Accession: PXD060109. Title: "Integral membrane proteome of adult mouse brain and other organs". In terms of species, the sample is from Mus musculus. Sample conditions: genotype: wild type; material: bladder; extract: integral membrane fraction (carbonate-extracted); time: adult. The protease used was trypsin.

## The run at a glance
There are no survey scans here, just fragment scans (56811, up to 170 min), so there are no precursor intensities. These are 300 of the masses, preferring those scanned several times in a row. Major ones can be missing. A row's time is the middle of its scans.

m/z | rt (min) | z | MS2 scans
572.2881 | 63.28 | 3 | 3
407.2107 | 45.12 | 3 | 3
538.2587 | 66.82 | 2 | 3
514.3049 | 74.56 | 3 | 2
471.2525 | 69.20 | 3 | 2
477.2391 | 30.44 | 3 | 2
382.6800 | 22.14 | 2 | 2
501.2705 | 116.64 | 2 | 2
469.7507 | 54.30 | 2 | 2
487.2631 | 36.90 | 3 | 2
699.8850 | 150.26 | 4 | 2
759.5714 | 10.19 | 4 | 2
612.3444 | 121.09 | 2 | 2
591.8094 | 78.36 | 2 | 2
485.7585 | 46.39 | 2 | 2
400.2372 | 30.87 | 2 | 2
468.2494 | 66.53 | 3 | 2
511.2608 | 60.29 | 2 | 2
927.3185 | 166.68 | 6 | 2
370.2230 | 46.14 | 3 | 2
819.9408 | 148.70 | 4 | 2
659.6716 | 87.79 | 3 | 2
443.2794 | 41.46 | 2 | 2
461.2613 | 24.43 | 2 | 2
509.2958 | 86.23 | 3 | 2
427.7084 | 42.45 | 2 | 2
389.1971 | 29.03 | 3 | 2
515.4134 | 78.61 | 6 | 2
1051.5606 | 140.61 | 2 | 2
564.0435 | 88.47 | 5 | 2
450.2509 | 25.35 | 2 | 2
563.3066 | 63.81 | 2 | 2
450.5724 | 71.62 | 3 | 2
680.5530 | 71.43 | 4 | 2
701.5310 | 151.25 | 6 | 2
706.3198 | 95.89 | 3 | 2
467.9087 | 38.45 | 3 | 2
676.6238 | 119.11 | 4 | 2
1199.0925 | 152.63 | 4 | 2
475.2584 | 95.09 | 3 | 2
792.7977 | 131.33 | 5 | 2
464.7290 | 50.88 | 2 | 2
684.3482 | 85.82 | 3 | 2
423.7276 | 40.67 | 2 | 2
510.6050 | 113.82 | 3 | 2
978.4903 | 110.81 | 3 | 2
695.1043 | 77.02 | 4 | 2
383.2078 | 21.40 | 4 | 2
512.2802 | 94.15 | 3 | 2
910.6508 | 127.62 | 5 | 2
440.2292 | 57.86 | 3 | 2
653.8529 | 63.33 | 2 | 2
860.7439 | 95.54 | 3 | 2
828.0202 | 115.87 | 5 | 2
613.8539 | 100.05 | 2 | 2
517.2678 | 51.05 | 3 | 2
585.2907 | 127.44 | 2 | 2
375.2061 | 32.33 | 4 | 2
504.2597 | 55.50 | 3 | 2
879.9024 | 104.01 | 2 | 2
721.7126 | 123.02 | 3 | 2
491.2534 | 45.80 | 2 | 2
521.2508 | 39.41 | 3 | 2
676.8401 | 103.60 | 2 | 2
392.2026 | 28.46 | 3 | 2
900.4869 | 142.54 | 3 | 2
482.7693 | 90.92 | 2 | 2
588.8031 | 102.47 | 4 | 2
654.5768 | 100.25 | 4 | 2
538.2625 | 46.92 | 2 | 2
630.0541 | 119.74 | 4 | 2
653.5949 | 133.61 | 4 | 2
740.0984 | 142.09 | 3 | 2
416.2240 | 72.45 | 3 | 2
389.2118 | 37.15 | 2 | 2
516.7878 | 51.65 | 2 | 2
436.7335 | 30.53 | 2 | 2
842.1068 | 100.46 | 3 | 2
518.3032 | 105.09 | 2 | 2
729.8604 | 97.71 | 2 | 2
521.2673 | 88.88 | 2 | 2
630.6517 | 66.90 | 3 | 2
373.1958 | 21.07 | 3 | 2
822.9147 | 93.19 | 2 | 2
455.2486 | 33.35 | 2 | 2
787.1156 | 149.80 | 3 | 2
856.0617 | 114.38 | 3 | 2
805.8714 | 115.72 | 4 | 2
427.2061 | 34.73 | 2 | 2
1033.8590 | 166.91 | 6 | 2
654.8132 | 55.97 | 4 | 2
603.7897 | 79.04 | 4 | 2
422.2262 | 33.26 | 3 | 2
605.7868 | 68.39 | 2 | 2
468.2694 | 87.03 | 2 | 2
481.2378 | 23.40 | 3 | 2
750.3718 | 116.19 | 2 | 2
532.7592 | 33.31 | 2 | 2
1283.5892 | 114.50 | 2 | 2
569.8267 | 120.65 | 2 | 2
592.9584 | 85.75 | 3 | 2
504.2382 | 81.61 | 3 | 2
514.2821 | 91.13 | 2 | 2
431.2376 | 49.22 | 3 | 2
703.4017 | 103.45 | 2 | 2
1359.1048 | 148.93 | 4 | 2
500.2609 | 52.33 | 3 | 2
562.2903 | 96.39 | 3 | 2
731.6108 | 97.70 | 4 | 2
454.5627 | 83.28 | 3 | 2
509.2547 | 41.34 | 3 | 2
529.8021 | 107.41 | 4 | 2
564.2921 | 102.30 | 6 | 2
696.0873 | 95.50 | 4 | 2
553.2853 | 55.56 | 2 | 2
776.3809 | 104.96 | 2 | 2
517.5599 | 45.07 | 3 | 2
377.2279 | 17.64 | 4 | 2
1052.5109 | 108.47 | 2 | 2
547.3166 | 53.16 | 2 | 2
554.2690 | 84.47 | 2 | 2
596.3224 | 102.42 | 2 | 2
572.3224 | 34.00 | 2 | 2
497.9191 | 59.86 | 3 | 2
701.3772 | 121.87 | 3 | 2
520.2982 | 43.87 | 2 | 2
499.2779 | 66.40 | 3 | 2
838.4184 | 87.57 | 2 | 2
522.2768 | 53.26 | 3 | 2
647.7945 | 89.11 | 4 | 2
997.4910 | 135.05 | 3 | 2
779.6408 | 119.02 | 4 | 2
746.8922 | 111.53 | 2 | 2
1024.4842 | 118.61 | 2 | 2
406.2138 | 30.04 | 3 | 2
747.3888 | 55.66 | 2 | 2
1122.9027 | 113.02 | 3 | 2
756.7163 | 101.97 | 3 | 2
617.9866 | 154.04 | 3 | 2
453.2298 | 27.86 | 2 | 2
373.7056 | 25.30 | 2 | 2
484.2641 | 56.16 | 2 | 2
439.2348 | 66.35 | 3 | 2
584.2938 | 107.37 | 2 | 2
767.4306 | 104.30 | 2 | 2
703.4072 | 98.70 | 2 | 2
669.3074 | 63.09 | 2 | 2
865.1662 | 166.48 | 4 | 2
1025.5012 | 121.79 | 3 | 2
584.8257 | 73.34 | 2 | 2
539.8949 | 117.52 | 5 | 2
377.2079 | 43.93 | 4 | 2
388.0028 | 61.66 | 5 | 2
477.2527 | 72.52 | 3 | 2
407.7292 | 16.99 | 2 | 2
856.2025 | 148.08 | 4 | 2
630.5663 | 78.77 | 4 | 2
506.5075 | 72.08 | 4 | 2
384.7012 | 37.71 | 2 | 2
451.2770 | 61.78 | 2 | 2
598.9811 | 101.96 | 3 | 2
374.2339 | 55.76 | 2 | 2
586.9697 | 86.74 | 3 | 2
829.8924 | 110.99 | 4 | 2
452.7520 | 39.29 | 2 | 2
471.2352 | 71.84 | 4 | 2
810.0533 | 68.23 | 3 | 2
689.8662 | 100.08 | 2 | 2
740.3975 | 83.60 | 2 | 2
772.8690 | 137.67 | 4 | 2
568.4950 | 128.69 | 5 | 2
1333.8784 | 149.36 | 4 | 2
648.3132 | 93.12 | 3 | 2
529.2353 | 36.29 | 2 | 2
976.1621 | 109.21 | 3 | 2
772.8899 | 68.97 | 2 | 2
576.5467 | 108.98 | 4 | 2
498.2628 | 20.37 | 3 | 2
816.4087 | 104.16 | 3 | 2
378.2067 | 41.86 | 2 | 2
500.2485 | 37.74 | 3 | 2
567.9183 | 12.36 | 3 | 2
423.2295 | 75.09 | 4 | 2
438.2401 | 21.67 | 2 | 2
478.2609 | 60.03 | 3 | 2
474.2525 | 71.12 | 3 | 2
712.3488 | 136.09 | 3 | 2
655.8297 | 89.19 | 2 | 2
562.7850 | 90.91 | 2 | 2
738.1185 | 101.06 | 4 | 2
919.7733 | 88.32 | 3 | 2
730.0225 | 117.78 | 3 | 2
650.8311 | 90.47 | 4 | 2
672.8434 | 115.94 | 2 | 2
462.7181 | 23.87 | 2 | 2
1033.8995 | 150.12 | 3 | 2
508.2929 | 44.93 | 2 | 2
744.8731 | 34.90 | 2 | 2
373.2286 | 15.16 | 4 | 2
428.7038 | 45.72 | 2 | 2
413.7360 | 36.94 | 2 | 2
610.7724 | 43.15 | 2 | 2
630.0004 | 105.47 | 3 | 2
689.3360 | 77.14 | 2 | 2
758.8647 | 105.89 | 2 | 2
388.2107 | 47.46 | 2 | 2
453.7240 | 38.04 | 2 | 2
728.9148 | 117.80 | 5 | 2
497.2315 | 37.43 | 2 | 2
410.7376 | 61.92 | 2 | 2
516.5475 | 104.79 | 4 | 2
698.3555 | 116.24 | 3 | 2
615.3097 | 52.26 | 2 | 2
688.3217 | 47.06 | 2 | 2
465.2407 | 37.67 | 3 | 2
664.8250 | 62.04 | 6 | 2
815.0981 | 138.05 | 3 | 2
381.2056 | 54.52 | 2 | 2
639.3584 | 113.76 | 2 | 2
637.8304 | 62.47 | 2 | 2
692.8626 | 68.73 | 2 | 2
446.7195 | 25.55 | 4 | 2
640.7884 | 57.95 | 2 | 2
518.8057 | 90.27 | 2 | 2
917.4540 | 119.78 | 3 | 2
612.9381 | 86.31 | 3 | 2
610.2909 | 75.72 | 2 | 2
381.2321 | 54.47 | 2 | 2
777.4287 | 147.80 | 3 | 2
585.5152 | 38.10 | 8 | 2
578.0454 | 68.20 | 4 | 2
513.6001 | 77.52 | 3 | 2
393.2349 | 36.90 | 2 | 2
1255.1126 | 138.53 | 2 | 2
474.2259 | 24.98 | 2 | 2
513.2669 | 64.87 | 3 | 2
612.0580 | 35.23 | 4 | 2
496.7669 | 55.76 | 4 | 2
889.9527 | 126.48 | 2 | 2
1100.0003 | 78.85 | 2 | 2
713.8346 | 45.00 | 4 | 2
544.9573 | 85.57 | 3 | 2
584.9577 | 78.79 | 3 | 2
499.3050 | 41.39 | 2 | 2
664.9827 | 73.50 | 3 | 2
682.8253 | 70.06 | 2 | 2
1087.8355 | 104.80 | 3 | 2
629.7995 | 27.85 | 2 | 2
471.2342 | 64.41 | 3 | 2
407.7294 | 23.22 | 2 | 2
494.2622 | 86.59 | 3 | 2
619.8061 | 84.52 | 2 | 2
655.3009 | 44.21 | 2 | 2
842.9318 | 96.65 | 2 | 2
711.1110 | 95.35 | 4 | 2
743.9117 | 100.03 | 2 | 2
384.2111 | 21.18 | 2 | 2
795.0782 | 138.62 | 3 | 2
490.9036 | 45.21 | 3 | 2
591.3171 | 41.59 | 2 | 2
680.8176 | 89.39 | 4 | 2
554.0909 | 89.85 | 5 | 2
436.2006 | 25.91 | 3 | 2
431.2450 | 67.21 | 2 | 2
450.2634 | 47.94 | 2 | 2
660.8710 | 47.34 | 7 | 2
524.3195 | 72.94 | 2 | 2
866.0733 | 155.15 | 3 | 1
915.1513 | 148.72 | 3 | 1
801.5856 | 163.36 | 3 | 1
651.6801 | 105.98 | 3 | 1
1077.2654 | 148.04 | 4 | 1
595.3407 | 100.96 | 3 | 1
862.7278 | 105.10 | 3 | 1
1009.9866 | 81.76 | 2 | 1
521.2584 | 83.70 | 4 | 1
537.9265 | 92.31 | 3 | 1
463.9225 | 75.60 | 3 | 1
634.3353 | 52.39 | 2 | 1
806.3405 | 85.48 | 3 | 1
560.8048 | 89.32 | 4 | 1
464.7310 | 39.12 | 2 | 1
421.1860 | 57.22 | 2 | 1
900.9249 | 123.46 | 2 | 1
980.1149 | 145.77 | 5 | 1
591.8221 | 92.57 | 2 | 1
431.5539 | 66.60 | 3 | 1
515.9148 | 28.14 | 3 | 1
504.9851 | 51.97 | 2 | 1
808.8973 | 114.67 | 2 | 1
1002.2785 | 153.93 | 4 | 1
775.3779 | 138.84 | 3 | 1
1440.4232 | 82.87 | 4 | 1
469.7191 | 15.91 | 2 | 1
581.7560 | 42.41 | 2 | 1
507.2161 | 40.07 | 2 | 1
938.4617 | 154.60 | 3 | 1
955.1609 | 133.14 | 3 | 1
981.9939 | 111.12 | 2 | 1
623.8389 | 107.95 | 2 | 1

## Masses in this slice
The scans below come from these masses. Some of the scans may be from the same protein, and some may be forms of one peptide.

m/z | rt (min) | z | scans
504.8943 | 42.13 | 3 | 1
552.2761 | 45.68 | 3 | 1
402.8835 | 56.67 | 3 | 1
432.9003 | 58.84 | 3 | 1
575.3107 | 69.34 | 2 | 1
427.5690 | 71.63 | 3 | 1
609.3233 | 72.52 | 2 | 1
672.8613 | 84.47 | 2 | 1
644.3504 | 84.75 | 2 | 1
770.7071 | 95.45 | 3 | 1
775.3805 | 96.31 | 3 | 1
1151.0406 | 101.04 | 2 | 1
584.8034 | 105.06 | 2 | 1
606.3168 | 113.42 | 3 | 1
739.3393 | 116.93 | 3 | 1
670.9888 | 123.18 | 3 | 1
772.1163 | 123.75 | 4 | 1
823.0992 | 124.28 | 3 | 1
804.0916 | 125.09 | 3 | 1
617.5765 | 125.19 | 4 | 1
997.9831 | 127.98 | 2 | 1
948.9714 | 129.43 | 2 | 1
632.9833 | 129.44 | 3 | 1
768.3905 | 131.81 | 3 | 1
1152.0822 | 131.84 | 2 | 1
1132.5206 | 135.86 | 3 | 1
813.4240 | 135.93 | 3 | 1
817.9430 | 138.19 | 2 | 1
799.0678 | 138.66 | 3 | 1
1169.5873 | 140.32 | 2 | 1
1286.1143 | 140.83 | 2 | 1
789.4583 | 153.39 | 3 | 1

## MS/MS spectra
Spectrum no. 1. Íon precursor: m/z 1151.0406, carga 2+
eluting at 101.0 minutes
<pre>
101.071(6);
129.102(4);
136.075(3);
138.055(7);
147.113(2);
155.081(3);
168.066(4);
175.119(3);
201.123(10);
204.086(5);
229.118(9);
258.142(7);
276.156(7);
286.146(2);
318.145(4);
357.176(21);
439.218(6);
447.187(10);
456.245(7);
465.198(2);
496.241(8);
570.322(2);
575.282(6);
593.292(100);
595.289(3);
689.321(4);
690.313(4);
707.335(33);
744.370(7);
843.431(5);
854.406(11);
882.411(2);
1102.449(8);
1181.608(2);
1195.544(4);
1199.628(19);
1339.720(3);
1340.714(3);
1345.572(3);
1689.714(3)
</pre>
Best candidate: DIQVSSGGVLKDPC(triox)FNPGYEK
Confidence: 0.90
Fragment ions: imm(Q) at 101.071, y1-H2O+ at 129.102, imm(Y) at 136.075, y1+ at 147.113, internal-PG at 155.081, a2+ at 201.123, b2+ at 229.118, y2-H2O+ at 258.142, y2+ at 276.156, internal-PGY at 318.145, b3+ at 357.176, y3+ at 439.218, internal-PGYE at 447.187, b4+ at 456.245, y4+ at 496.241, y5-H2O+ at 575.282, y5+ at 593.292, y6-H2O+ at 689.321, y6-NH3+ at 690.313, y6+ at 707.335, y7+ at 854.406, y9+ at 1102.449, b12-H2O+ at 1181.608, b12+ at 1199.628, y11+ at 1345.572

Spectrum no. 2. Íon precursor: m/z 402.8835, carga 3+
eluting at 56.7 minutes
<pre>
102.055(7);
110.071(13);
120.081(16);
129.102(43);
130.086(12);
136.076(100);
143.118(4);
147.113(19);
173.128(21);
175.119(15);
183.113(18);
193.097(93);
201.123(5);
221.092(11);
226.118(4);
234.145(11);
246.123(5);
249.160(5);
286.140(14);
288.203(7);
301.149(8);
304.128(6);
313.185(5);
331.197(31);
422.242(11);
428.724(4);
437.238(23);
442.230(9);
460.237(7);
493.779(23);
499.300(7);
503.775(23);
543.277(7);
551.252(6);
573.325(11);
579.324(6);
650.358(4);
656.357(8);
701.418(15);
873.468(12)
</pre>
Best candidate: GYLD(cam)KLEPSK
Confidence: 0.80
Other possibilities: GYLDK(cam)LEPSK (0.05)
The fragments leave the site open.
Fragment ions, taking the likeliest candidate: imm(E) at 102.055, y1-H2O+ at 129.102, y1-NH3+ at 130.086, imm(Y) at 136.076, y1+ at 147.113, a2+ at 193.097, b2+ at 221.092, y2+ at 234.145, internal-LD(cam) at 286.140, internal-D(cam)K at 301.149, y3-H2O+ at 313.185, y3+ at 331.197, y7-NH3++ at 428.724, y7++ at 437.238, y4-H2O+ at 442.230, y4+ at 460.237, y8++ at 493.779, internal-D(cam)KLE at 543.277, y5+ at 573.325, y6+ at 701.418, y7+ at 873.468

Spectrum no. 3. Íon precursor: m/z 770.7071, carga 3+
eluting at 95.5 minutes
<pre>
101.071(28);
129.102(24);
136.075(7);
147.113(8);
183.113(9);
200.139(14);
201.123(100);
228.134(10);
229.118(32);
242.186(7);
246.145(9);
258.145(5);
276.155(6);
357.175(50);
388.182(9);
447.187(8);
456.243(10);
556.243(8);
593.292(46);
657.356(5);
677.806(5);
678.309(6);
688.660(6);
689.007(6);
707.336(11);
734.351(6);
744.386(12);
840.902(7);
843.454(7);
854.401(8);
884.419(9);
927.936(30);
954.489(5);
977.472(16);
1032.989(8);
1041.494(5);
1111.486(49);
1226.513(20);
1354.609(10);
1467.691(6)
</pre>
Relative to scan 1, the neutral mass is about 9.03 Da heavier. Recurring here: scan 1's b2+, b3+, b4+, y1+, y2+, y5+, y6+ and y7+. Shifted by that mass: that scan's y9+ to 1111.486, y11+ to 1354.609.
Best candidate: DIQVSSGGVLKDPC(cam)FNPGYEK
Confidence: 0.99
Fragment ions: imm(Q) at 101.071, y1-H2O+ at 129.102, imm(Y) at 136.075, y1+ at 147.113, internal-QV-CO at 200.139, a2+ at 201.123, internal-QV at 228.134, b2+ at 229.118, internal-LK at 242.186, y2-H2O+ at 258.145, y2+ at 276.155, b3+ at 357.175, internal-PGYE at 447.187, b4+ at 456.243, y9++ at 556.243, y5+ at 593.292, y11++ at 677.806, y11++ iso1 at 678.309, y6+ at 707.336, y12++ at 734.351, y15++ at 840.902, y7+ at 854.401, y16++ at 884.419, y17++ at 927.936, y18++ at 977.472, y19-NH3++ at 1032.989, y19++ at 1041.494, y9+ at 1111.486, y10+ at 1226.513, y11+ at 1354.609, y12+ at 1467.691

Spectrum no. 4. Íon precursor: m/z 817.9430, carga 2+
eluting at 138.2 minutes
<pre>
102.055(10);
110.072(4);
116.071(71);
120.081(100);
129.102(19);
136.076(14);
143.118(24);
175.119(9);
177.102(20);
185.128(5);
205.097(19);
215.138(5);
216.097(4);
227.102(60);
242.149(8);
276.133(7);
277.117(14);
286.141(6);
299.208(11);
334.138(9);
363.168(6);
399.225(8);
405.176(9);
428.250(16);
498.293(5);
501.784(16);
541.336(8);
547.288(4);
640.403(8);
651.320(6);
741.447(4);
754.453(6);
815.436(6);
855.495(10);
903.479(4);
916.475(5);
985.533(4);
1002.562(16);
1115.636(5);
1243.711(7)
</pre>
Best candidate: (cam)-LKEIVTNFLAGFEP
Confidence: 0.60
Other possibilities: LK(cam)EIVTNFLAGFEP (0.15)
The fragments leave the site open.
Fragment ions, taking the likeliest candidate: imm(E) at 102.055, y1+ at 116.071, imm(F) at 120.081, a1+ at 143.118, internal-GF-CO at 177.102, internal-LA at 185.128, internal-GF at 205.097, internal-TN at 216.097, y2-H2O+ at 227.102, internal-LAG at 242.149, internal-AGF at 276.133, internal-FE at 277.117, b2+ at 299.208, internal-GFE at 334.138, internal-TNF at 363.168, internal-AGFE at 405.176, b3+ at 428.250, b8++ at 501.784, b4+ at 541.336, b5+ at 640.403, b6+ at 741.447, b7+ at 855.495, b8-NH3+ at 985.533, b8+ at 1002.562, b9+ at 1115.636, b11+ at 1243.711

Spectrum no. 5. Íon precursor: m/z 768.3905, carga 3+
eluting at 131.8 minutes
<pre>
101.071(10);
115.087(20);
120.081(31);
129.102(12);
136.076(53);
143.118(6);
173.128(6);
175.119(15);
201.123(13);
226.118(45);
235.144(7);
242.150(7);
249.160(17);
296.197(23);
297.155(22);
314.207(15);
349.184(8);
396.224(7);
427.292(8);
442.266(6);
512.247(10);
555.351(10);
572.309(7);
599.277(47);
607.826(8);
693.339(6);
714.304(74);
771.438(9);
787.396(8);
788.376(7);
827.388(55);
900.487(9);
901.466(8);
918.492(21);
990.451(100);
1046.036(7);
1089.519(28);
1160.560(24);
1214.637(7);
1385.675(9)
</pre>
Best candidate: ISLLQSEFPQAVYIDSYSSR
Confidence: 0.99
Fragment ions: imm(Q) at 101.071, imm(F) at 120.081, imm(Y) at 136.076, a2+ at 173.128, y1+ at 175.119, b2+ at 201.123, internal-PQ at 226.118, internal-LQ at 242.150, b3-H2O+ at 296.197, internal-PQA at 297.155, b3+ at 314.207, y3+ at 349.184, internal-PQAV at 396.224, b4+ at 427.292, internal-SLLQ at 442.266, y4+ at 512.247, b5+ at 555.351, y5+ at 599.277, y12++ at 693.339, y6+ at 714.304, y7+ at 827.388, b8-H2O+ at 900.487, b8-NH3+ at 901.466, b8+ at 918.492, y8+ at 990.451, y9+ at 1089.519, y10+ at 1160.560, b11+ at 1214.637, y12+ at 1385.675

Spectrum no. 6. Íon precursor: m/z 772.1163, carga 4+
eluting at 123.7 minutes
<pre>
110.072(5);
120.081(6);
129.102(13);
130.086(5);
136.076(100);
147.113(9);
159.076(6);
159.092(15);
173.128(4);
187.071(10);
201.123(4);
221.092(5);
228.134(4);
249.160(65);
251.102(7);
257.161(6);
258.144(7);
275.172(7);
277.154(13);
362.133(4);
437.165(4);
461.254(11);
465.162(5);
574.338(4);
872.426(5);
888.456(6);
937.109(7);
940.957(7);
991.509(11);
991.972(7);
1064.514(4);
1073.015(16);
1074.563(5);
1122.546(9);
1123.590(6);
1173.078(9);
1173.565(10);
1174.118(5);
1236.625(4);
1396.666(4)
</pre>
Best candidate: LYGEDYTVYTHSFLC(cam)YGKDQALWQK
Confidence: 0.99
Fragment ions: imm(H) at 110.072, imm(F) at 120.081, y1-H2O+ at 129.102, y1-NH3+ at 130.086, imm(Y) at 136.076, y1+ at 147.113, internal-GE-CO at 159.076, imm(W) at 159.092, internal-TV-CO at 173.128, internal-GE at 187.071, internal-TV at 201.123, internal-YG at 221.092, a2+ at 249.160, y2-H2O+ at 257.161, y2-NH3+ at 258.144, y2+ at 275.172, b2+ at 277.154, y3+ at 461.254, internal-YGED at 465.162, y4+ at 574.338, y14++ at 872.426, y7+ at 888.456, y23+++ at 937.109, y15++ at 940.957, y17++ at 1073.015, y18++ at 1122.546, y19++ at 1173.078, y10+ at 1236.625, y11+ at 1396.666

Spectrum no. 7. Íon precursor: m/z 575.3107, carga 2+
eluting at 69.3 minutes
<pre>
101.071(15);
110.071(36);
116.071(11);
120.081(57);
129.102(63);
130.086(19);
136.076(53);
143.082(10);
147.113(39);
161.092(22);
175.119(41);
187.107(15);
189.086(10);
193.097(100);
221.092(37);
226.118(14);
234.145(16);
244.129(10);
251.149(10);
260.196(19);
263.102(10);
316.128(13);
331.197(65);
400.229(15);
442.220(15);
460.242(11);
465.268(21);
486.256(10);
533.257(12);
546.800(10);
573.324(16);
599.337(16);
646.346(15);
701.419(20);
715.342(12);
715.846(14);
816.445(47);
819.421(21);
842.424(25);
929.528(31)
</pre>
Best candidate: GYLDKLEPSK
Confidence: 0.99
Fragment ions: y1-H2O+ at 129.102, y1-NH3+ at 130.086, imm(Y) at 136.076, y1+ at 147.113, a2+ at 193.097, b2+ at 221.092, y2+ at 234.145, internal-DK at 244.129, y3+ at 331.197, y4+ at 460.242, y8++ at 465.268, internal-DKLE at 486.256, y9++ at 546.800, y5+ at 573.324, y6+ at 701.419, y7+ at 816.445, b7+ at 819.421, y8+ at 929.528

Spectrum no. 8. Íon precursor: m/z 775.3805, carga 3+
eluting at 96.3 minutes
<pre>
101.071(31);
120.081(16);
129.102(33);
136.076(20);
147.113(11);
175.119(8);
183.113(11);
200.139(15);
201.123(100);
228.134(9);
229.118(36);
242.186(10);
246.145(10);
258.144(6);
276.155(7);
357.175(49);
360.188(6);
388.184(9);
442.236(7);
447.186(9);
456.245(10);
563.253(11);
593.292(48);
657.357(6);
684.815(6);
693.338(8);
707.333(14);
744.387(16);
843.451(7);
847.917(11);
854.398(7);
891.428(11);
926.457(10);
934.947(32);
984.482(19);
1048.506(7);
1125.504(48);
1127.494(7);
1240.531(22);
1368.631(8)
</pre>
Compared with scan 3, this peptide measures about 14.02 Da heavier. Shared peaks include scan 3's b2+, b3+, b4+, y1+, y2+, y5+, y6+ and y7+. Moved by the same mass, divided by the ion's charge: that scan's y9+ to 1125.504, y9++ to 563.253, y10+ to 1240.531, y11+ to 1368.631, y11++ to 684.815.
Best candidate: DIQVSSGGVLKDPC(pam)FNPGYEK
Confidence: 0.75
Fragment ions: imm(Q) at 101.071, imm(F) at 120.081, y1-H2O+ at 129.102, imm(Y) at 136.076, y1+ at 147.113, internal-QV-CO at 200.139, a2+ at 201.123, internal-QV at 228.134, b2+ at 229.118, internal-LK at 242.186, y2-H2O+ at 258.144, y2+ at 276.155, b3+ at 357.175, internal-PGYE at 447.186, b4+ at 456.245, y9++ at 563.253, y5+ at 593.292, y11++ at 684.815, y6+ at 707.333, y15++ at 847.917, y7+ at 854.398, y16++ at 891.428, y17++ at 934.947, y18++ at 984.482, y19++ at 1048.506, y9+ at 1125.504, y10+ at 1240.531, y11+ at 1368.631

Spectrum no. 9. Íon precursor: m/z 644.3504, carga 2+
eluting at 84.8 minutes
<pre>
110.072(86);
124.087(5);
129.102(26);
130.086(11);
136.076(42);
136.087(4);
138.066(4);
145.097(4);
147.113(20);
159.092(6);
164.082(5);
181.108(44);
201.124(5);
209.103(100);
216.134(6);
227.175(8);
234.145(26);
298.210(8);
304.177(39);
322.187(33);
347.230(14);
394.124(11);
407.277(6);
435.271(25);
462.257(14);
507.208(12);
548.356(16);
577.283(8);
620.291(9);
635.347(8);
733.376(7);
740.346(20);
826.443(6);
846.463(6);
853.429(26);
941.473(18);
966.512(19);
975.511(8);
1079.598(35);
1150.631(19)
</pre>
Best candidate: HALIIYDDLSK
Confidence: 0.99
Fragment ions: imm(H) at 110.072, y1-H2O+ at 129.102, y1-NH3+ at 130.086, imm(Y) at 136.076, y1+ at 147.113, a2+ at 181.108, internal-LS at 201.124, b2+ at 209.103, y2-H2O+ at 216.134, internal-LI at 227.175, y2+ at 234.145, internal-ALI at 298.210, b3-H2O+ at 304.177, b3+ at 322.187, y3+ at 347.230, internal-YDD at 394.124, a4+ at 407.277, b4+ at 435.271, y4+ at 462.257, internal-IYDD at 507.208, b5+ at 548.356, y5+ at 577.283, precursor-H2O++ at 635.347, y6+ at 740.346, b7+ at 826.443, y7+ at 853.429, b8+ at 941.473, y8+ at 966.512, y9+ at 1079.598, y10+ at 1150.631

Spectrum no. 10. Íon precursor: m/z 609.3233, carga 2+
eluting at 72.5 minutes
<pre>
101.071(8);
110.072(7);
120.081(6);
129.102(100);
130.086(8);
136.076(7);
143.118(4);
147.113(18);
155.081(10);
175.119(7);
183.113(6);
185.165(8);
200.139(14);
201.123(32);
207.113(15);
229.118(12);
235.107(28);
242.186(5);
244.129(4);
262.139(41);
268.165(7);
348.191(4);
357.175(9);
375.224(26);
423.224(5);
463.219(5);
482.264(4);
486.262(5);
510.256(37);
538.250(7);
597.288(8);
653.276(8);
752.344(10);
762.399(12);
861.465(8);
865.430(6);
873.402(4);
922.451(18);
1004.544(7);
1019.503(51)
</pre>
Against scan 3, this peptide measures about 1092.47 Da lighter. Recurring here: scan 3's b2+ and b3+. Moved by the same mass: that scan's y11+ to 262.139 (y2+ here), y12+ to 375.224 (y3+ here).
Best candidate: DIQVSSGGVLKD
Confidence: 0.80
Fragment ions: imm(Q) at 101.071, a2+ at 201.123, b2+ at 229.118, y2-H2O+ at 244.129, y2+ at 262.139, b3+ at 357.175, y3+ at 375.224, y10-H2O++ at 486.262, y8+ at 762.399, y9+ at 861.465

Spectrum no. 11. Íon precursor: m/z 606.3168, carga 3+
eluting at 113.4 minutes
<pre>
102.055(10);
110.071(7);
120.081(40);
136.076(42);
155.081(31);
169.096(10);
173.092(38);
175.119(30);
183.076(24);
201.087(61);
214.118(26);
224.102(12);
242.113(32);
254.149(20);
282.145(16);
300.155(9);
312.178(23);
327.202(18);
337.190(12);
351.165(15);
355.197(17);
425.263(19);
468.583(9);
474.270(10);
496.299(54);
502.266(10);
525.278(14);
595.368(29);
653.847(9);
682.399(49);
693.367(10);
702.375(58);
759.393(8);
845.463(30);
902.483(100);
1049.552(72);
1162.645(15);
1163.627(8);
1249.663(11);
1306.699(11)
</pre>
Best candidate: EAVNPGSLFGYSVALHR
Confidence: 0.99
Fragment ions: a1+ at 102.055, imm(H) at 110.071, imm(F) at 120.081, imm(Y) at 136.076, internal-PG at 155.081, a2+ at 173.092, y1+ at 175.119, b2-H2O+ at 183.076, b2+ at 201.087, internal-VN at 214.118, internal-PGS-H2O at 224.102, internal-PGS at 242.113, b3-H2O+ at 282.145, b3+ at 300.155, y2+ at 312.178, internal-PGSL at 355.197, y3+ at 425.263, y4+ at 496.299, internal-PGSLF at 502.266, y9++ at 525.278, y5+ at 595.368, y12++ at 653.847, y6+ at 682.399, y13-H2O++ at 693.367, y13++ at 702.375, y14++ at 759.393, y7+ at 845.463, y8+ at 902.483, y9+ at 1049.552, y10+ at 1162.645, y11+ at 1249.663, y12+ at 1306.699

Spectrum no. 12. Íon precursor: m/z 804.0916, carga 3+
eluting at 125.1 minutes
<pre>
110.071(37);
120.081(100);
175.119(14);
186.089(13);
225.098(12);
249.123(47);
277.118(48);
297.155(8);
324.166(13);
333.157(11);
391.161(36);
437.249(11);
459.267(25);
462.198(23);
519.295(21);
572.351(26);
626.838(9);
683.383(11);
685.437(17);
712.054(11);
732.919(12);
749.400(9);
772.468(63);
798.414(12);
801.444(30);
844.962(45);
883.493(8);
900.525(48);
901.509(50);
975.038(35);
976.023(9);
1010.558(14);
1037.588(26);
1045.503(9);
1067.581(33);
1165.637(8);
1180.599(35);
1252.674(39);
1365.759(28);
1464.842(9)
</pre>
Best candidate: FENAFLSHVISQHQSLLGNIR
Confidence: 0.99
Fragment ions: imm(H) at 110.071, imm(F) at 120.081, y1+ at 175.119, internal-NA at 186.089, internal-SH at 225.098, a2+ at 249.123, b2+ at 277.118, internal-SHV at 324.166, internal-NAF at 333.157, b3+ at 391.161, internal-LSHV at 437.249, y4+ at 459.267, b4+ at 462.198, y9++ at 519.295, y5+ at 572.351, y11++ at 626.838, y12++ at 683.383, y6+ at 685.437, y19+++ at 712.054, y13++ at 732.919, y7+ at 772.468, precursor-NH3+++ at 798.414, y14++ at 801.444, y15++ at 844.962, y8-NH3+ at 883.493, y8+ at 900.525, y16++ at 901.509, y17++ at 975.038, y18++ at 1010.558, y9+ at 1037.588, b9+ at 1045.503, y19++ at 1067.581, y10+ at 1165.637, y11+ at 1252.674, y12+ at 1365.759

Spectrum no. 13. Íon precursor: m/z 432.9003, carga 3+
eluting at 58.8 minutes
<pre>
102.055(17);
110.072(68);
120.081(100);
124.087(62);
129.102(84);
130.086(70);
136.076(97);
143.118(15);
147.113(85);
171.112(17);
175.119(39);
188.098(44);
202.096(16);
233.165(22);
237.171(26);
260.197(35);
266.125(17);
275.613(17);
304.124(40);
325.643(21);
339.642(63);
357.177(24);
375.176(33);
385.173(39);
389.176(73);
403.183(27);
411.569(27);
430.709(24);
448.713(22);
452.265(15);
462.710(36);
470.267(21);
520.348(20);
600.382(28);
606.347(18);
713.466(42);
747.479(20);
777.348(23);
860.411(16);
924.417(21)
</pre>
Best candidate: HQHM(ox)GAVFLLK
Confidence: 0.99
Fragment ions: imm(H) at 110.072, imm(F) at 120.081, y1-H2O+ at 129.102, y1-NH3+ at 130.086, internal-AV-CO at 143.118, y1+ at 147.113, internal-AV at 171.112, b3++ at 202.096, y2+ at 260.197, b2+ at 266.125, b4++ at 275.613, b5++ at 304.124, b6++ at 339.642, b3-H2O+ at 385.173, b7++ at 389.176, b3+ at 403.183, precursor-CH4SO+++ at 411.569, b8++ at 462.710, y4+ at 520.348, y7+ at 747.479, b7+ at 777.348, b8-CH4SO+ at 860.411, b8+ at 924.417

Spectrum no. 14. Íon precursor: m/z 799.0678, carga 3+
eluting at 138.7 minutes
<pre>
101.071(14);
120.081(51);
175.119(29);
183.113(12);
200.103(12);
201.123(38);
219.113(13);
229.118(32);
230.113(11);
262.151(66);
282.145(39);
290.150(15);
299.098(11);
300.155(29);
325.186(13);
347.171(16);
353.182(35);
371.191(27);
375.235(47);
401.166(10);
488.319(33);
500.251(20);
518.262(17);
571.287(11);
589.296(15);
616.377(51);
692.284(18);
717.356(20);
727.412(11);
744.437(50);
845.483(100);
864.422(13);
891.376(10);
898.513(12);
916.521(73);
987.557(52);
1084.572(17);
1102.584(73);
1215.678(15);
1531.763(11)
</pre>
Best candidate: EVAAFAQFGSD(cam)LDAATQQLLSR
Confidence: 0.70
Fragment ions: imm(Q) at 101.071, imm(F) at 120.081, y1+ at 175.119, internal-AQ at 200.103, a2+ at 201.123, internal-AF at 219.113, b2+ at 229.118, internal-TQ at 230.113, y2+ at 262.151, b3-H2O+ at 282.145, internal-AAF at 290.150, b3+ at 300.155, internal-FAQ at 347.171, b4-H2O+ at 353.182, b4+ at 371.191, y3+ at 375.235, internal-D(cam)LD at 401.166, y4+ at 488.319, b5-H2O+ at 500.251, b5+ at 518.262, b6-H2O+ at 571.287, b6+ at 589.296, y5+ at 616.377, b7+ at 717.356, y6-NH3+ at 727.412, y6+ at 744.437, y7+ at 845.483, b8+ at 864.422, y8-H2O+ at 898.513, y8+ at 916.521, y9+ at 987.557, y10-H2O+ at 1084.572, y10+ at 1102.584, y11+ at 1215.678, y14+ at 1531.763

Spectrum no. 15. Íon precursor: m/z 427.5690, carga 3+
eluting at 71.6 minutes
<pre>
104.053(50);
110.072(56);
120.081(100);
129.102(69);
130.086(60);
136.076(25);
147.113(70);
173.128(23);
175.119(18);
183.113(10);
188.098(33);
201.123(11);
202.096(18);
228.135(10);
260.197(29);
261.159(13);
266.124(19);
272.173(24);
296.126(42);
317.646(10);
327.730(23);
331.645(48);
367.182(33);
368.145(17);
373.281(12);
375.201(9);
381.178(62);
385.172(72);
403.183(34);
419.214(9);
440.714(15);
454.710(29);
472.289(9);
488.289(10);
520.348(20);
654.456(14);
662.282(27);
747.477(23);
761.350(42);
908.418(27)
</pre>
Relative to scan 13, the neutral mass is about 15.99 Da lighter. Recurring here: that scan's b2+, b3+, b3++, y1+, y2+, y4+ and y7+. Moved by the same mass, divided by the ion's charge: that scan's b5++ to 296.126, b6++ to 331.645, b7+ to 761.350, b7++ to 381.178, b8+ to 908.418.
Best candidate: HQHMGAVFLLK
Confidence: 0.99
Fragment ions: imm(M) at 104.053, imm(H) at 110.072, imm(F) at 120.081, y1-H2O+ at 129.102, y1-NH3+ at 130.086, y1+ at 147.113, b3++ at 202.096, internal-GAV at 228.135, y2+ at 260.197, internal-FL at 261.159, b2+ at 266.124, b5++ at 296.126, b6++ at 331.645, y3+ at 373.281, internal-GAVF at 375.201, b7++ at 381.178, b3-H2O+ at 385.172, b3+ at 403.183, b8++ at 454.710, y4+ at 520.348, b6+ at 662.282, y7+ at 747.477, b7+ at 761.350, b8+ at 908.418

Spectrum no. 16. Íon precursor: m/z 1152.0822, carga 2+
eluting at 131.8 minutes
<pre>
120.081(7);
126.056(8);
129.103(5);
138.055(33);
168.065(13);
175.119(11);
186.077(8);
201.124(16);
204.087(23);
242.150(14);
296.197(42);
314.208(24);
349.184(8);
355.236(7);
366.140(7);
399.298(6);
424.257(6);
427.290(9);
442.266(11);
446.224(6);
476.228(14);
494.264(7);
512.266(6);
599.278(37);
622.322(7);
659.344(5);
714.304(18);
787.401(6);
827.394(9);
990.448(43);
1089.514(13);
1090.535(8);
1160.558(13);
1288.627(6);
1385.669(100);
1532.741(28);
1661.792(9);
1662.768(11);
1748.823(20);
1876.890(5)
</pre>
Same neutral mass as scan 5, in a different charge state and at about the same time. Recurring here: that scan's y3+, y5+, y6+, y7+, y8+, y9+, y10+ and y12+.
Best candidate: ISLLQSEFPQAVYIDSYSSR
Confidence: 0.99
Fragment ions: imm(F) at 120.081, y1+ at 175.119, b2+ at 201.124, internal-LQ at 242.150, b3-H2O+ at 296.197, b3+ at 314.208, y3+ at 349.184, internal-LLQ at 355.236, a4+ at 399.298, b4+ at 427.290, internal-SLLQ at 442.266, y5+ at 599.278, y6+ at 714.304, y7+ at 827.394, y8+ at 990.448, y9+ at 1089.514, y10+ at 1160.558, y11+ at 1288.627, y12+ at 1385.669, y13+ at 1532.741, y14+ at 1661.792, y15+ at 1748.823, y16+ at 1876.890

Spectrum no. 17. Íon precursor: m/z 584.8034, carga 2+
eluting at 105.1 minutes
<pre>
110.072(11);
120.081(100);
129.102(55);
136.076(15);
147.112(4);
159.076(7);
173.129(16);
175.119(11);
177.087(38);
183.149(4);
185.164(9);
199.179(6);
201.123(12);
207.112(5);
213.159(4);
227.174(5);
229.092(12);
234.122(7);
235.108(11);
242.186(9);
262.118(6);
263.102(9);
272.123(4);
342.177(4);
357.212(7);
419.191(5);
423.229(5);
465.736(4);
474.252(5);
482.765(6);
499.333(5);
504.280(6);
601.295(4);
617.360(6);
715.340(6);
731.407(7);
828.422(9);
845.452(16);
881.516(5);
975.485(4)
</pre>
Best candidate: LKDFLNNFSA
Confidence: 0.99
Fragment ions: imm(F) at 120.081, y2-H2O+ at 159.076, y2+ at 177.087, internal-FS-CO at 207.112, internal-NN at 229.092, internal-NF-CO at 234.122, internal-FS at 235.108, b2+ at 242.186, internal-NF at 262.118, internal-DF at 263.102, internal-LNN at 342.177, b3+ at 357.212, b7++ at 423.229, b4+ at 504.280, b5+ at 617.360, b6+ at 731.407, b7-NH3+ at 828.422, b7+ at 845.452, b8-NH3+ at 975.485

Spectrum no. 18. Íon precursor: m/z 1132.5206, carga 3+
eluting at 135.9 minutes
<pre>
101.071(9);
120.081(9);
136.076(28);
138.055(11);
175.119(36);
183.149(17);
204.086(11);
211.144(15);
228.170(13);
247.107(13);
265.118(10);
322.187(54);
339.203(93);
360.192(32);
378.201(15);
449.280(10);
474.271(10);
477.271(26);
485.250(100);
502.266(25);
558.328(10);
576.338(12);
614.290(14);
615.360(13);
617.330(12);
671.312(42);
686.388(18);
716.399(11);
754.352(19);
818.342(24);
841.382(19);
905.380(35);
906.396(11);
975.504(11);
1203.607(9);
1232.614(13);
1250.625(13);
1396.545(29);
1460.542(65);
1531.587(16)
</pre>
Best candidate: YTIVVSATASDAAPLQYLAPYSGC(triox)SM(ox)GEYFR
Confidence: 0.35
Fragment ions: imm(Q) at 101.071, imm(F) at 120.081, imm(Y) at 136.076, y1+ at 175.119, internal-PL-CO at 183.149, internal-PL at 211.144, b2-H2O+ at 247.107, b2+ at 265.118, y2+ at 322.187, internal-PLQ at 339.203, b3-H2O+ at 360.192, b3+ at 378.201, b4+ at 477.271, y3+ at 485.250, internal-PLQY at 502.266, b5-H2O+ at 558.328, b5+ at 576.338, y4+ at 614.290, y5+ at 671.312, internal-PLQYLA at 686.388, b7-H2O+ at 716.399, y6-CH4SO+ at 754.352, y6+ at 818.342, y7-CH4SO+ at 841.382, y7+ at 905.380, b10-H2O+ at 975.504, b13-H2O+ at 1232.614, b13+ at 1250.625, y12-CH4SO+ at 1396.545, y12+ at 1460.542, y13+ at 1531.587

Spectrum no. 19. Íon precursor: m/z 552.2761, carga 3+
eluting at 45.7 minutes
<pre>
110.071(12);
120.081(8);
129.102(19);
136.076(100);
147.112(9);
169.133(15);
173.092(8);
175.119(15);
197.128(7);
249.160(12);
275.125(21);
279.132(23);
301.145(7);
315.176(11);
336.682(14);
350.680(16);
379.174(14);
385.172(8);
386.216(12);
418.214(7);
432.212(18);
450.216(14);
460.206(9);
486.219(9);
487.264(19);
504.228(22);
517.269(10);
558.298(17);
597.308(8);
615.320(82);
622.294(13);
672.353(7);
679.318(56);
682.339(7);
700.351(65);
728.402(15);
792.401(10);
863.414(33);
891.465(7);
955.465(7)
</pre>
Best candidate: HHQTPVYLGATAGM(ox)R
Confidence: 0.99
Fragment ions: imm(H) at 110.071, imm(Y) at 136.076, internal-PV-CO at 169.133, internal-AT at 173.092, y1+ at 175.119, internal-PV at 197.128, b2+ at 275.125, b5++ at 301.145, y3-CH4SO+ at 315.176, b6++ at 350.680, y3+ at 379.174, b3-H2O+ at 385.172, y4-CH4SO+ at 386.216, y12+++ at 418.214, b7++ at 432.212, y4+ at 450.216, b4-H2O+ at 486.219, y5-CH4SO+ at 487.264, b4+ at 504.228, b9++ at 517.269, y6-CH4SO+ at 558.298, y7-CH4SO+ at 615.320, y6+ at 622.294, a6+ at 672.353, y7+ at 679.318, b6-H2O+ at 682.339, b6+ at 700.351, y8-CH4SO+ at 728.402, y8+ at 792.401, b7+ at 863.414, y9-CH4SO+ at 891.465, y9+ at 955.465

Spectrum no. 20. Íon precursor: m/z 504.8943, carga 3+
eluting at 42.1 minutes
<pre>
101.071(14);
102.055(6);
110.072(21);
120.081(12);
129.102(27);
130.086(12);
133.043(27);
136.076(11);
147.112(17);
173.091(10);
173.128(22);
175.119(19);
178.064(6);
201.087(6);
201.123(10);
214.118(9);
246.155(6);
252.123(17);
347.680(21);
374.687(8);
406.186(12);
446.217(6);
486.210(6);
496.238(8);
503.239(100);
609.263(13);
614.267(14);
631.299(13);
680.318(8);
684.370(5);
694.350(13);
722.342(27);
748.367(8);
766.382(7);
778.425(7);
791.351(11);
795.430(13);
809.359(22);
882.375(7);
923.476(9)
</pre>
Best candidate: AEVHDGLC(cam)QPC(cam)AR
Confidence: 0.99
Fragment ions: imm(Q) at 101.071, imm(E) at 102.055, imm(H) at 110.072, imm(C(cam)) at 133.043, a2+ at 173.091, y1+ at 175.119, b2+ at 201.087, y2+ at 246.155, y4++ at 252.123, y3+ at 406.186, y4-NH3+ at 486.210, y4+ at 503.239, b6+ at 609.263, y5-NH3+ at 614.267, y5+ at 631.299, a7+ at 694.350, b7+ at 722.342, b8+ at 882.375

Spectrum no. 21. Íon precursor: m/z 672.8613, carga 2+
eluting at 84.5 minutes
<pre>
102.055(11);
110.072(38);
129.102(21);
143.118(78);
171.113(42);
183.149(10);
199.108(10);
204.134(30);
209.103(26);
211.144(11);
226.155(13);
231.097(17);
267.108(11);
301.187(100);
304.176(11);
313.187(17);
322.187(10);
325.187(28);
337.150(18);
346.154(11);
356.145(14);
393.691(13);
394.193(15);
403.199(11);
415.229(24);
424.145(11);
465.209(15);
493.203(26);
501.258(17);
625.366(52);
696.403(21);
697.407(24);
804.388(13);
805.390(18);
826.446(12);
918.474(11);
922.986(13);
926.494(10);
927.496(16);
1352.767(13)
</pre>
Best candidate: HALIIYDD(cam)LSK
Confidence: 0.25
Other possibilities: HALIIYDDLSK(cam) (0.05)
The fragments leave the site open.
Fragment ions, taking the likeliest candidate: imm(H) at 110.072, y1-H2O+ at 129.102, b2+ at 209.103, b3-H2O+ at 304.176, b3+ at 322.187, y4-H2O+ at 501.258, b7+ at 826.446

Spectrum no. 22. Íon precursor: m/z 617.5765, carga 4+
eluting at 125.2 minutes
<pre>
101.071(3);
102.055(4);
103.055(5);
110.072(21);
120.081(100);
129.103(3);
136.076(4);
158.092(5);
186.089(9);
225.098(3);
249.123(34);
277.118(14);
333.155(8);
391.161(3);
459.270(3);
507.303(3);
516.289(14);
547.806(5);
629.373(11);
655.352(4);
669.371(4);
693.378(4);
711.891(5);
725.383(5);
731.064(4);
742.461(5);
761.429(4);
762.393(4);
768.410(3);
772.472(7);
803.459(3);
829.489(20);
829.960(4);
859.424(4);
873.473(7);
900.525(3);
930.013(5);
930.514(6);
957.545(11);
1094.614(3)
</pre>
Best candidate: no reliable match

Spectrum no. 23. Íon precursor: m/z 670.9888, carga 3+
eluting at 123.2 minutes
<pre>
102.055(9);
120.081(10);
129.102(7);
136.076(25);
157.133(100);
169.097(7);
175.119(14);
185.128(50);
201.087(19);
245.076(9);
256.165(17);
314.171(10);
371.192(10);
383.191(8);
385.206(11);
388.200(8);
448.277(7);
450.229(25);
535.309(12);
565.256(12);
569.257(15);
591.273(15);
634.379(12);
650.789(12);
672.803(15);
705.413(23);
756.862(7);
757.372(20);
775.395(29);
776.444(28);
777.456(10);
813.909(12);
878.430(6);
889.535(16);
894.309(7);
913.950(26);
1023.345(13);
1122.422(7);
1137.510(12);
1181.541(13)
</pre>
Best candidate: M(ox)ESEQSADEVLAAVSTSLK
Confidence: 0.90
Fragment ions: imm(E) at 102.055, y1-H2O+ at 129.102, y4+ at 448.277, y5+ at 535.309, y6+ at 634.379, y7+ at 705.413, y8+ at 776.444, y9+ at 889.535, b8+ at 894.309, b9+ at 1023.345, b10+ at 1122.422

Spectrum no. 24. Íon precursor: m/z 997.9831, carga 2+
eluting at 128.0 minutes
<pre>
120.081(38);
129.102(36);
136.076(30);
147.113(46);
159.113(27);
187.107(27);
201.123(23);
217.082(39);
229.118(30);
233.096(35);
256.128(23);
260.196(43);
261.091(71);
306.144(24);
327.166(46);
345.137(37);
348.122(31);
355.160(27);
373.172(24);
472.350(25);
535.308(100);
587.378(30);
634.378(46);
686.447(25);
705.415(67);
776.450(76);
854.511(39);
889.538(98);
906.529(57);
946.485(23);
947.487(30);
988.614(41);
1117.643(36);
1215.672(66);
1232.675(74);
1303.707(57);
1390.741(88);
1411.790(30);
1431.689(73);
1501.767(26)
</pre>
Compared with scan 23, the neutral mass is about 15.99 Da lighter. Shared peaks include scan 23's y5+, y6+, y7+, y8+ and y9+.
Best candidate: MESEQSADEVLAAVSTSLK
Confidence: 0.99
Fragment ions: y1-H2O+ at 129.102, y1+ at 147.113, internal-VS-CO at 159.113, internal-VS at 187.107, internal-SL at 201.123, internal-ES at 217.082, a2+ at 233.096, y2+ at 260.196, b2+ at 261.091, internal-SEQ at 345.137, b3+ at 348.122, y5+ at 535.308, y6+ at 634.378, y7+ at 705.415, y8+ at 776.450, y9+ at 889.538, y11+ at 1117.643, y12+ at 1232.675, y13+ at 1303.707, y14+ at 1390.741, y15-NH3+ at 1501.767
Probably co-isolated: IDGSLVIRPYTPVTSDEDQGYVDLVIK [z=3] - b2+ at 229.118, b4+ at 373.172, y4+ at 472.350, y5+ at 587.378, y6+ at 686.447, b8+ at 854.511, y8+ at 906.529, b11+ at 1215.672, b13+ at 1411.790

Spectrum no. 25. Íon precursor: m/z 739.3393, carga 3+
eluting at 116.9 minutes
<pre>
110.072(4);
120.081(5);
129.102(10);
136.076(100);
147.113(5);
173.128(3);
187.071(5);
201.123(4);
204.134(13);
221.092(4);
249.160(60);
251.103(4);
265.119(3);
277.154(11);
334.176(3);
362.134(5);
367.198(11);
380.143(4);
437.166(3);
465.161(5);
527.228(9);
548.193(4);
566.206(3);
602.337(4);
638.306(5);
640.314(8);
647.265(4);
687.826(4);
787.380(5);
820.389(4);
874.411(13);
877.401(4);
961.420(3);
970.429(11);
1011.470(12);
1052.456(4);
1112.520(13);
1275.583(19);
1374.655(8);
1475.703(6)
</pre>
Relative to scan 6, the neutral mass is about 869.44 Da lighter. Shared peaks include scan 6's b2+ and y1+. Shifted by that mass, divided by the ion's charge: that scan's y11+ to 527.228 (y4+ here), y18++ to 687.826 (y11++ here).
Best candidate: LYGEDYTVYTHSFLC(cam)YGK
Confidence: 0.99
Fragment ions: imm(H) at 110.072, imm(F) at 120.081, y1-H2O+ at 129.102, imm(Y) at 136.076, y1+ at 147.113, internal-TV-CO at 173.128, internal-GE at 187.071, internal-TV at 201.123, y2+ at 204.134, internal-YG at 221.092, a2+ at 249.160, internal-YT at 265.119, b2+ at 277.154, b3+ at 334.176, internal-DYT-H2O at 362.134, y3+ at 367.198, internal-DYT at 380.143, internal-YGED at 465.161, y4+ at 527.228, y5+ at 640.314, y11++ at 687.826, y6+ at 787.380, y7+ at 874.411, y14++ at 877.401, y16-H2O++ at 961.420, y16++ at 970.429, y8+ at 1011.470, y9+ at 1112.520, y10+ at 1275.583, y11+ at 1374.655, y12+ at 1475.703

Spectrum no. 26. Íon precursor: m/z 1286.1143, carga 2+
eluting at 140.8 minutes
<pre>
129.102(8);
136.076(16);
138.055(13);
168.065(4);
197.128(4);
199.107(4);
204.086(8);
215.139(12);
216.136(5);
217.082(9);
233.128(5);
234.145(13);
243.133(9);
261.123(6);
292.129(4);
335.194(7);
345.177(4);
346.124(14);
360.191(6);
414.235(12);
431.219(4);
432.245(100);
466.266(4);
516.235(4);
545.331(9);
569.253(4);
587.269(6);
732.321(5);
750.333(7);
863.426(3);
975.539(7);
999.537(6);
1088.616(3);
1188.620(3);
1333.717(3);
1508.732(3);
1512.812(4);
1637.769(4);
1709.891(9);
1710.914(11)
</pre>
Best candidate: TDEIGAYLAEC(cam)MELSTELIPTSK
Confidence: 0.99
Fragment ions: y1-H2O+ at 129.102, imm(Y) at 136.076, internal-PT at 199.107, internal-EI-CO at 215.139, y2-H2O+ at 216.136, b2+ at 217.082, y2+ at 234.145, internal-EI at 243.133, internal-GAY at 292.129, y3+ at 335.194, b3+ at 346.124, y4-H2O+ at 414.235, y4+ at 432.245, b5+ at 516.235, y5+ at 545.331, b6-H2O+ at 569.253, b6+ at 587.269, b7-H2O+ at 732.321, b7+ at 750.333, b8+ at 863.426, y9+ at 975.539, y10+ at 1088.616, y13+ at 1508.732, y14+ at 1637.769

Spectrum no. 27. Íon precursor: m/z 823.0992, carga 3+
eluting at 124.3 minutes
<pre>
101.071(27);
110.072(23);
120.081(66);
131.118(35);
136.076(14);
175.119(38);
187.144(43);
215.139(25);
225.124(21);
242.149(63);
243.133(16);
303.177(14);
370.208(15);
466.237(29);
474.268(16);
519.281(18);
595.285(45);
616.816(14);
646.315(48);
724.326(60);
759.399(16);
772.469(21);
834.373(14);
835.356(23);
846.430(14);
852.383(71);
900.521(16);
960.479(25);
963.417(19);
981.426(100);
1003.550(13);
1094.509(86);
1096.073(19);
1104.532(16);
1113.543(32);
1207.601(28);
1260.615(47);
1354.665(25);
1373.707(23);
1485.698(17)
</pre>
Best candidate: FENAFLSHVISQH(cam)QSLLGNIR
Confidence: 0.25
Other possibilities: FENAFLSH(cam)VISQHQSLLGNIR (0.10)
The fragments leave the site open.
Fragment ions, taking the likeliest candidate: imm(Q) at 101.071, imm(H) at 110.072, imm(F) at 120.081, y1+ at 175.119, y7+ at 772.469, y8+ at 900.521, y17++ at 1003.550, y19++ at 1096.073, b12+ at 1373.707

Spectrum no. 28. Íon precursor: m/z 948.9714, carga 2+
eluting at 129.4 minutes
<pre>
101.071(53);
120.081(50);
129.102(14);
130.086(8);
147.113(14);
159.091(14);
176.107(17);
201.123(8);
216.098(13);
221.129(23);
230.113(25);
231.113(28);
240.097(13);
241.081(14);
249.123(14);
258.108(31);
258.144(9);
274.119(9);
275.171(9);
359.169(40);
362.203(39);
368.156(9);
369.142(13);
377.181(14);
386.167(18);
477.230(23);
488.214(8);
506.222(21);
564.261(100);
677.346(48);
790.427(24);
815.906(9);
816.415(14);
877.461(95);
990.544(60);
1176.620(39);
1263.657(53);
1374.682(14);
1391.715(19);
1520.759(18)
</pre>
Best candidate: FTQEQSWLSLISDSQK
Confidence: 0.99
Fragment ions: imm(Q) at 101.071, imm(F) at 120.081, y1-H2O+ at 129.102, y1-NH3+ at 130.086, y1+ at 147.113, imm(W) at 159.091, internal-LS at 201.123, internal-QS at 216.098, a2+ at 221.129, internal-TQ at 230.113, b2-H2O+ at 231.113, internal-QE-H2O at 240.097, b2+ at 249.123, internal-QE at 258.108, y2-NH3+ at 258.144, internal-SW at 274.119, y2+ at 275.171, b3-H2O+ at 359.169, y3+ at 362.203, internal-QEQ-H2O at 368.156, b3+ at 377.181, internal-QEQ at 386.167, y4+ at 477.230, b4-H2O+ at 488.214, b4+ at 506.222, y5+ at 564.261, y6+ at 677.346, y7+ at 790.427, y14-H2O++ at 815.906, y14-H2O++ iso1 at 816.415, y8+ at 877.461, y9+ at 990.544, y10+ at 1176.620, y11+ at 1263.657, y12-NH3+ at 1374.682, y12+ at 1391.715, y13+ at 1520.759

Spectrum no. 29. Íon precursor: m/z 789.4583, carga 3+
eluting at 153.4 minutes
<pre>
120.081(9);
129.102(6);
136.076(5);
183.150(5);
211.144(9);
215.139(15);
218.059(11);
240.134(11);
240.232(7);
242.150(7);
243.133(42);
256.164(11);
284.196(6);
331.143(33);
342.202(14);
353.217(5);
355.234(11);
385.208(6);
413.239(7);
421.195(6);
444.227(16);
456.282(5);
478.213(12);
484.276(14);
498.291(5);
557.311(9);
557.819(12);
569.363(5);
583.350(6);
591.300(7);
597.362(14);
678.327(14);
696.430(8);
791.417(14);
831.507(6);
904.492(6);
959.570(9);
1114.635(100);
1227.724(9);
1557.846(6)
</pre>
Best candidate: LEVAALVLGC(cam)LIPLILSIGHQH
Confidence: 0.99
Fragment ions: internal-IP-CO at 183.150, internal-IP at 211.144, a2+ at 215.139, internal-GC(cam) at 218.059, internal-VAA at 242.150, b2+ at 243.133, internal-AAL at 256.164, internal-ALV at 284.196, internal-LGC(cam) at 331.143, b3+ at 342.202, internal-VAAL at 355.234, b4+ at 413.239, y3+ at 421.195, internal-LGC(cam)L at 444.227, a5+ at 456.282, y4+ at 478.213, b5+ at 484.276, y10++ at 557.819, a6+ at 569.363, y5+ at 591.300, b6+ at 597.362, y6+ at 678.327, b7+ at 696.430, y7+ at 791.417, y8+ at 904.492, y10+ at 1114.635, y11+ at 1227.724, y14+ at 1557.846

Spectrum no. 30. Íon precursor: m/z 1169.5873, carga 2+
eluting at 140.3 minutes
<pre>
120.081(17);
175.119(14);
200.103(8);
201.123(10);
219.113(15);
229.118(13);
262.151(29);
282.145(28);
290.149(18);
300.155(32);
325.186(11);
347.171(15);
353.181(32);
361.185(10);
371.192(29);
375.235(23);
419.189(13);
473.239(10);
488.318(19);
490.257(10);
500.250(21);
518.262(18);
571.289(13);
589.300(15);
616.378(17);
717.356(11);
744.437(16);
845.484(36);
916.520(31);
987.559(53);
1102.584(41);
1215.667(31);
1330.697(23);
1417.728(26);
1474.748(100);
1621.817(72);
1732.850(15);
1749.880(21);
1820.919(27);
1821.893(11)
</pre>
Best candidate: EVAAFAQFGSDLDAATQQLLSR
Confidence: 0.99
Fragment ions: imm(F) at 120.081, y1+ at 175.119, internal-AQ at 200.103, a2+ at 201.123, internal-AF at 219.113, b2+ at 229.118, y2+ at 262.151, b3-H2O+ at 282.145, internal-AAF at 290.149, b3+ at 300.155, internal-FAQ at 347.171, b4-H2O+ at 353.181, internal-AAFA at 361.185, b4+ at 371.192, y3+ at 375.235, y4+ at 488.318, b5-H2O+ at 500.250, b5+ at 518.262, b6-H2O+ at 571.289, b6+ at 589.300, y5+ at 616.378, b7+ at 717.356, y6+ at 744.437, y7+ at 845.484, y8+ at 916.520, y9+ at 987.559, y10+ at 1102.584, y11+ at 1215.667, y12+ at 1330.697, y13+ at 1417.728, y14+ at 1474.748, y15+ at 1621.817, y16-NH3+ at 1732.850, y16+ at 1749.880, y17+ at 1820.919

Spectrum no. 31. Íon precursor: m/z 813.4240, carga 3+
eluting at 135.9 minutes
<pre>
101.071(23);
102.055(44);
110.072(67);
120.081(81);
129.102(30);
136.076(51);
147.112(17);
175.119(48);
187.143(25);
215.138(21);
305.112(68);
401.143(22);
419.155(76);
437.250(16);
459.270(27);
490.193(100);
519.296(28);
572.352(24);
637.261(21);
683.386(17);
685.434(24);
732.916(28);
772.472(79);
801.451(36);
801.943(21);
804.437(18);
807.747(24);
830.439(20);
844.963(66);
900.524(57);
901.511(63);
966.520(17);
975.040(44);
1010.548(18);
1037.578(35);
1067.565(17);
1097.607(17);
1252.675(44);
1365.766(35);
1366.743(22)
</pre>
Against scan 12, this peptide measures about 28.00 Da heavier. Recurring here: scan 12's y12++, y13++, y14++, y15++, y16++, y17++, y18++ and y19++. Moved by the same mass: that scan's b2+ to 305.112, b3+ to 419.155, b4+ to 490.193.
Best candidate: (fo)-FENAFLSHVISQHQSLLGNIR
Confidence: 0.85
Fragment ions: imm(Q) at 101.071, imm(E) at 102.055, imm(H) at 110.072, imm(F) at 120.081, y1+ at 175.119, b2+ at 305.112, b3-H2O+ at 401.143, b3+ at 419.155, internal-LSHV at 437.250, y4+ at 459.270, b4+ at 490.193, y9++ at 519.296, y5+ at 572.352, b5+ at 637.261, y12++ at 683.386, y6+ at 685.434, y13++ at 732.916, y7+ at 772.472, y14++ at 801.451, precursor-NH3+++ at 807.747, y15++ at 844.963, y8+ at 900.524, y16++ at 901.511, y17-NH3++ at 966.520, y17++ at 975.040, y18++ at 1010.548, y9+ at 1037.578, y19++ at 1067.565, y11+ at 1252.675, y12+ at 1365.766

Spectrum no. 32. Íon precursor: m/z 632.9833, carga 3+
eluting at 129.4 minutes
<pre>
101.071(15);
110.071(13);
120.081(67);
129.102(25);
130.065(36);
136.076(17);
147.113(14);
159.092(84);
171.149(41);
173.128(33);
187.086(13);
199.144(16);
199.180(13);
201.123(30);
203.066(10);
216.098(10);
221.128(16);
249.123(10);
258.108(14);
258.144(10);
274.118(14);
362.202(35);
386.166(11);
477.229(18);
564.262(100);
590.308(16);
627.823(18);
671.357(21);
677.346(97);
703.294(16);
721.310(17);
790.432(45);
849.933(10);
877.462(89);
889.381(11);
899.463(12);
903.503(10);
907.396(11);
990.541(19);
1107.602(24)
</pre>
Same neutral mass as scan 28, at another charge and at about the same time. Recurring here: scan 28's y1+, y3+, y4+, y5+, y6+, y7+, y8+ and y9+.
Best candidate: FTQEQSWLSLISDSQK
Confidence: 0.99
Fragment ions: imm(Q) at 101.071, imm(F) at 120.081, y1-H2O+ at 129.102, y1+ at 147.113, imm(W) at 159.092, internal-LS-CO at 173.128, internal-LS at 201.123, internal-SD at 203.066, internal-QS at 216.098, a2+ at 221.128, b2+ at 249.123, internal-QE at 258.108, y2-NH3+ at 258.144, y5-NH3++ at 274.118, y3+ at 362.202, internal-QEQ at 386.166, y4+ at 477.229, y5+ at 564.262, y6+ at 677.346, b6+ at 721.310, y7+ at 790.432, y8+ at 877.462, b7-H2O+ at 889.381, b7+ at 907.396, y9+ at 990.541

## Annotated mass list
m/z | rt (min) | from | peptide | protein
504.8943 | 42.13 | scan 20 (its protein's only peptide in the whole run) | AEVHDGLC(cam)QPC(cam)AR | Cd209d (rests on one peptide)
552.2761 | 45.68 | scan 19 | HHQTPVYLGATAGM(ox)R | Entpd1
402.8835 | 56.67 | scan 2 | GYLD(cam)KLEPSK (site uncertain) | Atp5f1a
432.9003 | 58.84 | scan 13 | HQHM(ox)GAVFLLK | Itga3
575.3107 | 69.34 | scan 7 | GYLDKLEPSK | Atp5f1a
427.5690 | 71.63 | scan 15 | HQHMGAVFLLK | Itga3
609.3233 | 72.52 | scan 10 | DIQVSSGGVLKD (uncertain) | Entpd1, if the peptide is right
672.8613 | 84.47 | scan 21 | HALIIYDD(cam)LSK (only a guess) | Atp5f1a, if the peptide is right
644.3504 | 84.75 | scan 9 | HALIIYDDLSK | Atp5f1a
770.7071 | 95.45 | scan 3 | DIQVSSGGVLKDPC(cam)FNPGYEK | Entpd1
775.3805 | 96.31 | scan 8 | DIQVSSGGVLKDPC(pam)FNPGYEK (uncertain) | Entpd1, if the peptide is right
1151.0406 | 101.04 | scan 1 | DIQVSSGGVLKDPC(triox)FNPGYEK | Entpd1
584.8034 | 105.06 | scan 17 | LKDFLNNFSA | Gdpd1
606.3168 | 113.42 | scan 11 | EAVNPGSLFGYSVALHR | Itga3
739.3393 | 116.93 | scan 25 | LYGEDYTVYTHSFLC(cam)YGK | Entpd1
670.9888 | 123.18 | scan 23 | M(ox)ESEQSADEVLAAVSTSLK | Entpd1
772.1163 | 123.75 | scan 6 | LYGEDYTVYTHSFLC(cam)YGKDQALWQK | Entpd1
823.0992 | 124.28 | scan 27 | FENAFLSHVISQH(cam)QSLLGNIR (only a guess) | Atp5f1a, if the peptide is right
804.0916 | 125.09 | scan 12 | FENAFLSHVISQHQSLLGNIR | Atp5f1a
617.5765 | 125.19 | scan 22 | unlabelled | -
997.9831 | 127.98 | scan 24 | MESEQSADEVLAAVSTSLK | Entpd1
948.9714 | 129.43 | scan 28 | FTQEQSWLSLISDSQK | Entpd1
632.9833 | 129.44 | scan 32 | FTQEQSWLSLISDSQK | Entpd1
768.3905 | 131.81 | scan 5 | ISLLQSEFPQAVYIDSYSSR | Ndufaf3
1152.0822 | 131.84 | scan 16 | ISLLQSEFPQAVYIDSYSSR | Ndufaf3
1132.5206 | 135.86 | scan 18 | YTIVVSATASDAAPLQYLAPYSGC(triox)SM(ox)GEYFR (only a guess) | Atp5f1a, if the peptide is right
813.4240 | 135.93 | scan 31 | (fo)-FENAFLSHVISQHQSLLGNIR | Atp5f1a
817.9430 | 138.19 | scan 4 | (cam)-LKEIVTNFLAGFEP (uncertain) | Atp5f1a, if the peptide is right
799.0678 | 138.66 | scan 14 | EVAAFAQFGSD(cam)LDAATQQLLSR (uncertain) | Atp5f1a, if the peptide is right
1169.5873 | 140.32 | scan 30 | EVAAFAQFGSDLDAATQQLLSR | Atp5f1a
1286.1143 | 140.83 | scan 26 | TDEIGAYLAEC(cam)MELSTELIPTSK | Entpd1
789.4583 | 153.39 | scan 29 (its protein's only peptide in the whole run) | LEVAALVLGC(cam)LIPLILSIGHQH | Slc39a9 (rests on one peptide)

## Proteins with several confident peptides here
- Scans 1, 3, 6, 19, 23, 24, 25, 26, 28 and 32: 7 peptides of Ectonucleoside triphosphate diphosphohydrolase 1 (Entpd1, P55772). These scans cover residues 98-135, 139-157, 189-204, 240-264 and 268-288 of its 510 residues. Scans 8 and 10 may belong here too.
- Scans 2, 7, 9, 12, 30 and 31: 4 peptides of ATP synthase F(1) complex subunit alpha, mitochondrial (Atp5f1a, Q03265). These scans cover residues 306-316, 442-463, 494-503 and 507-527 of its 553 residues. Scans 4, 14, 18, 21 and 27 may belong here too.
- Scans 11, 13 and 15: 2 peptides of Integrin alpha-3 (Itga3, Q62470). These scans cover residues 44-60 and 276-286 of its 1053 residues.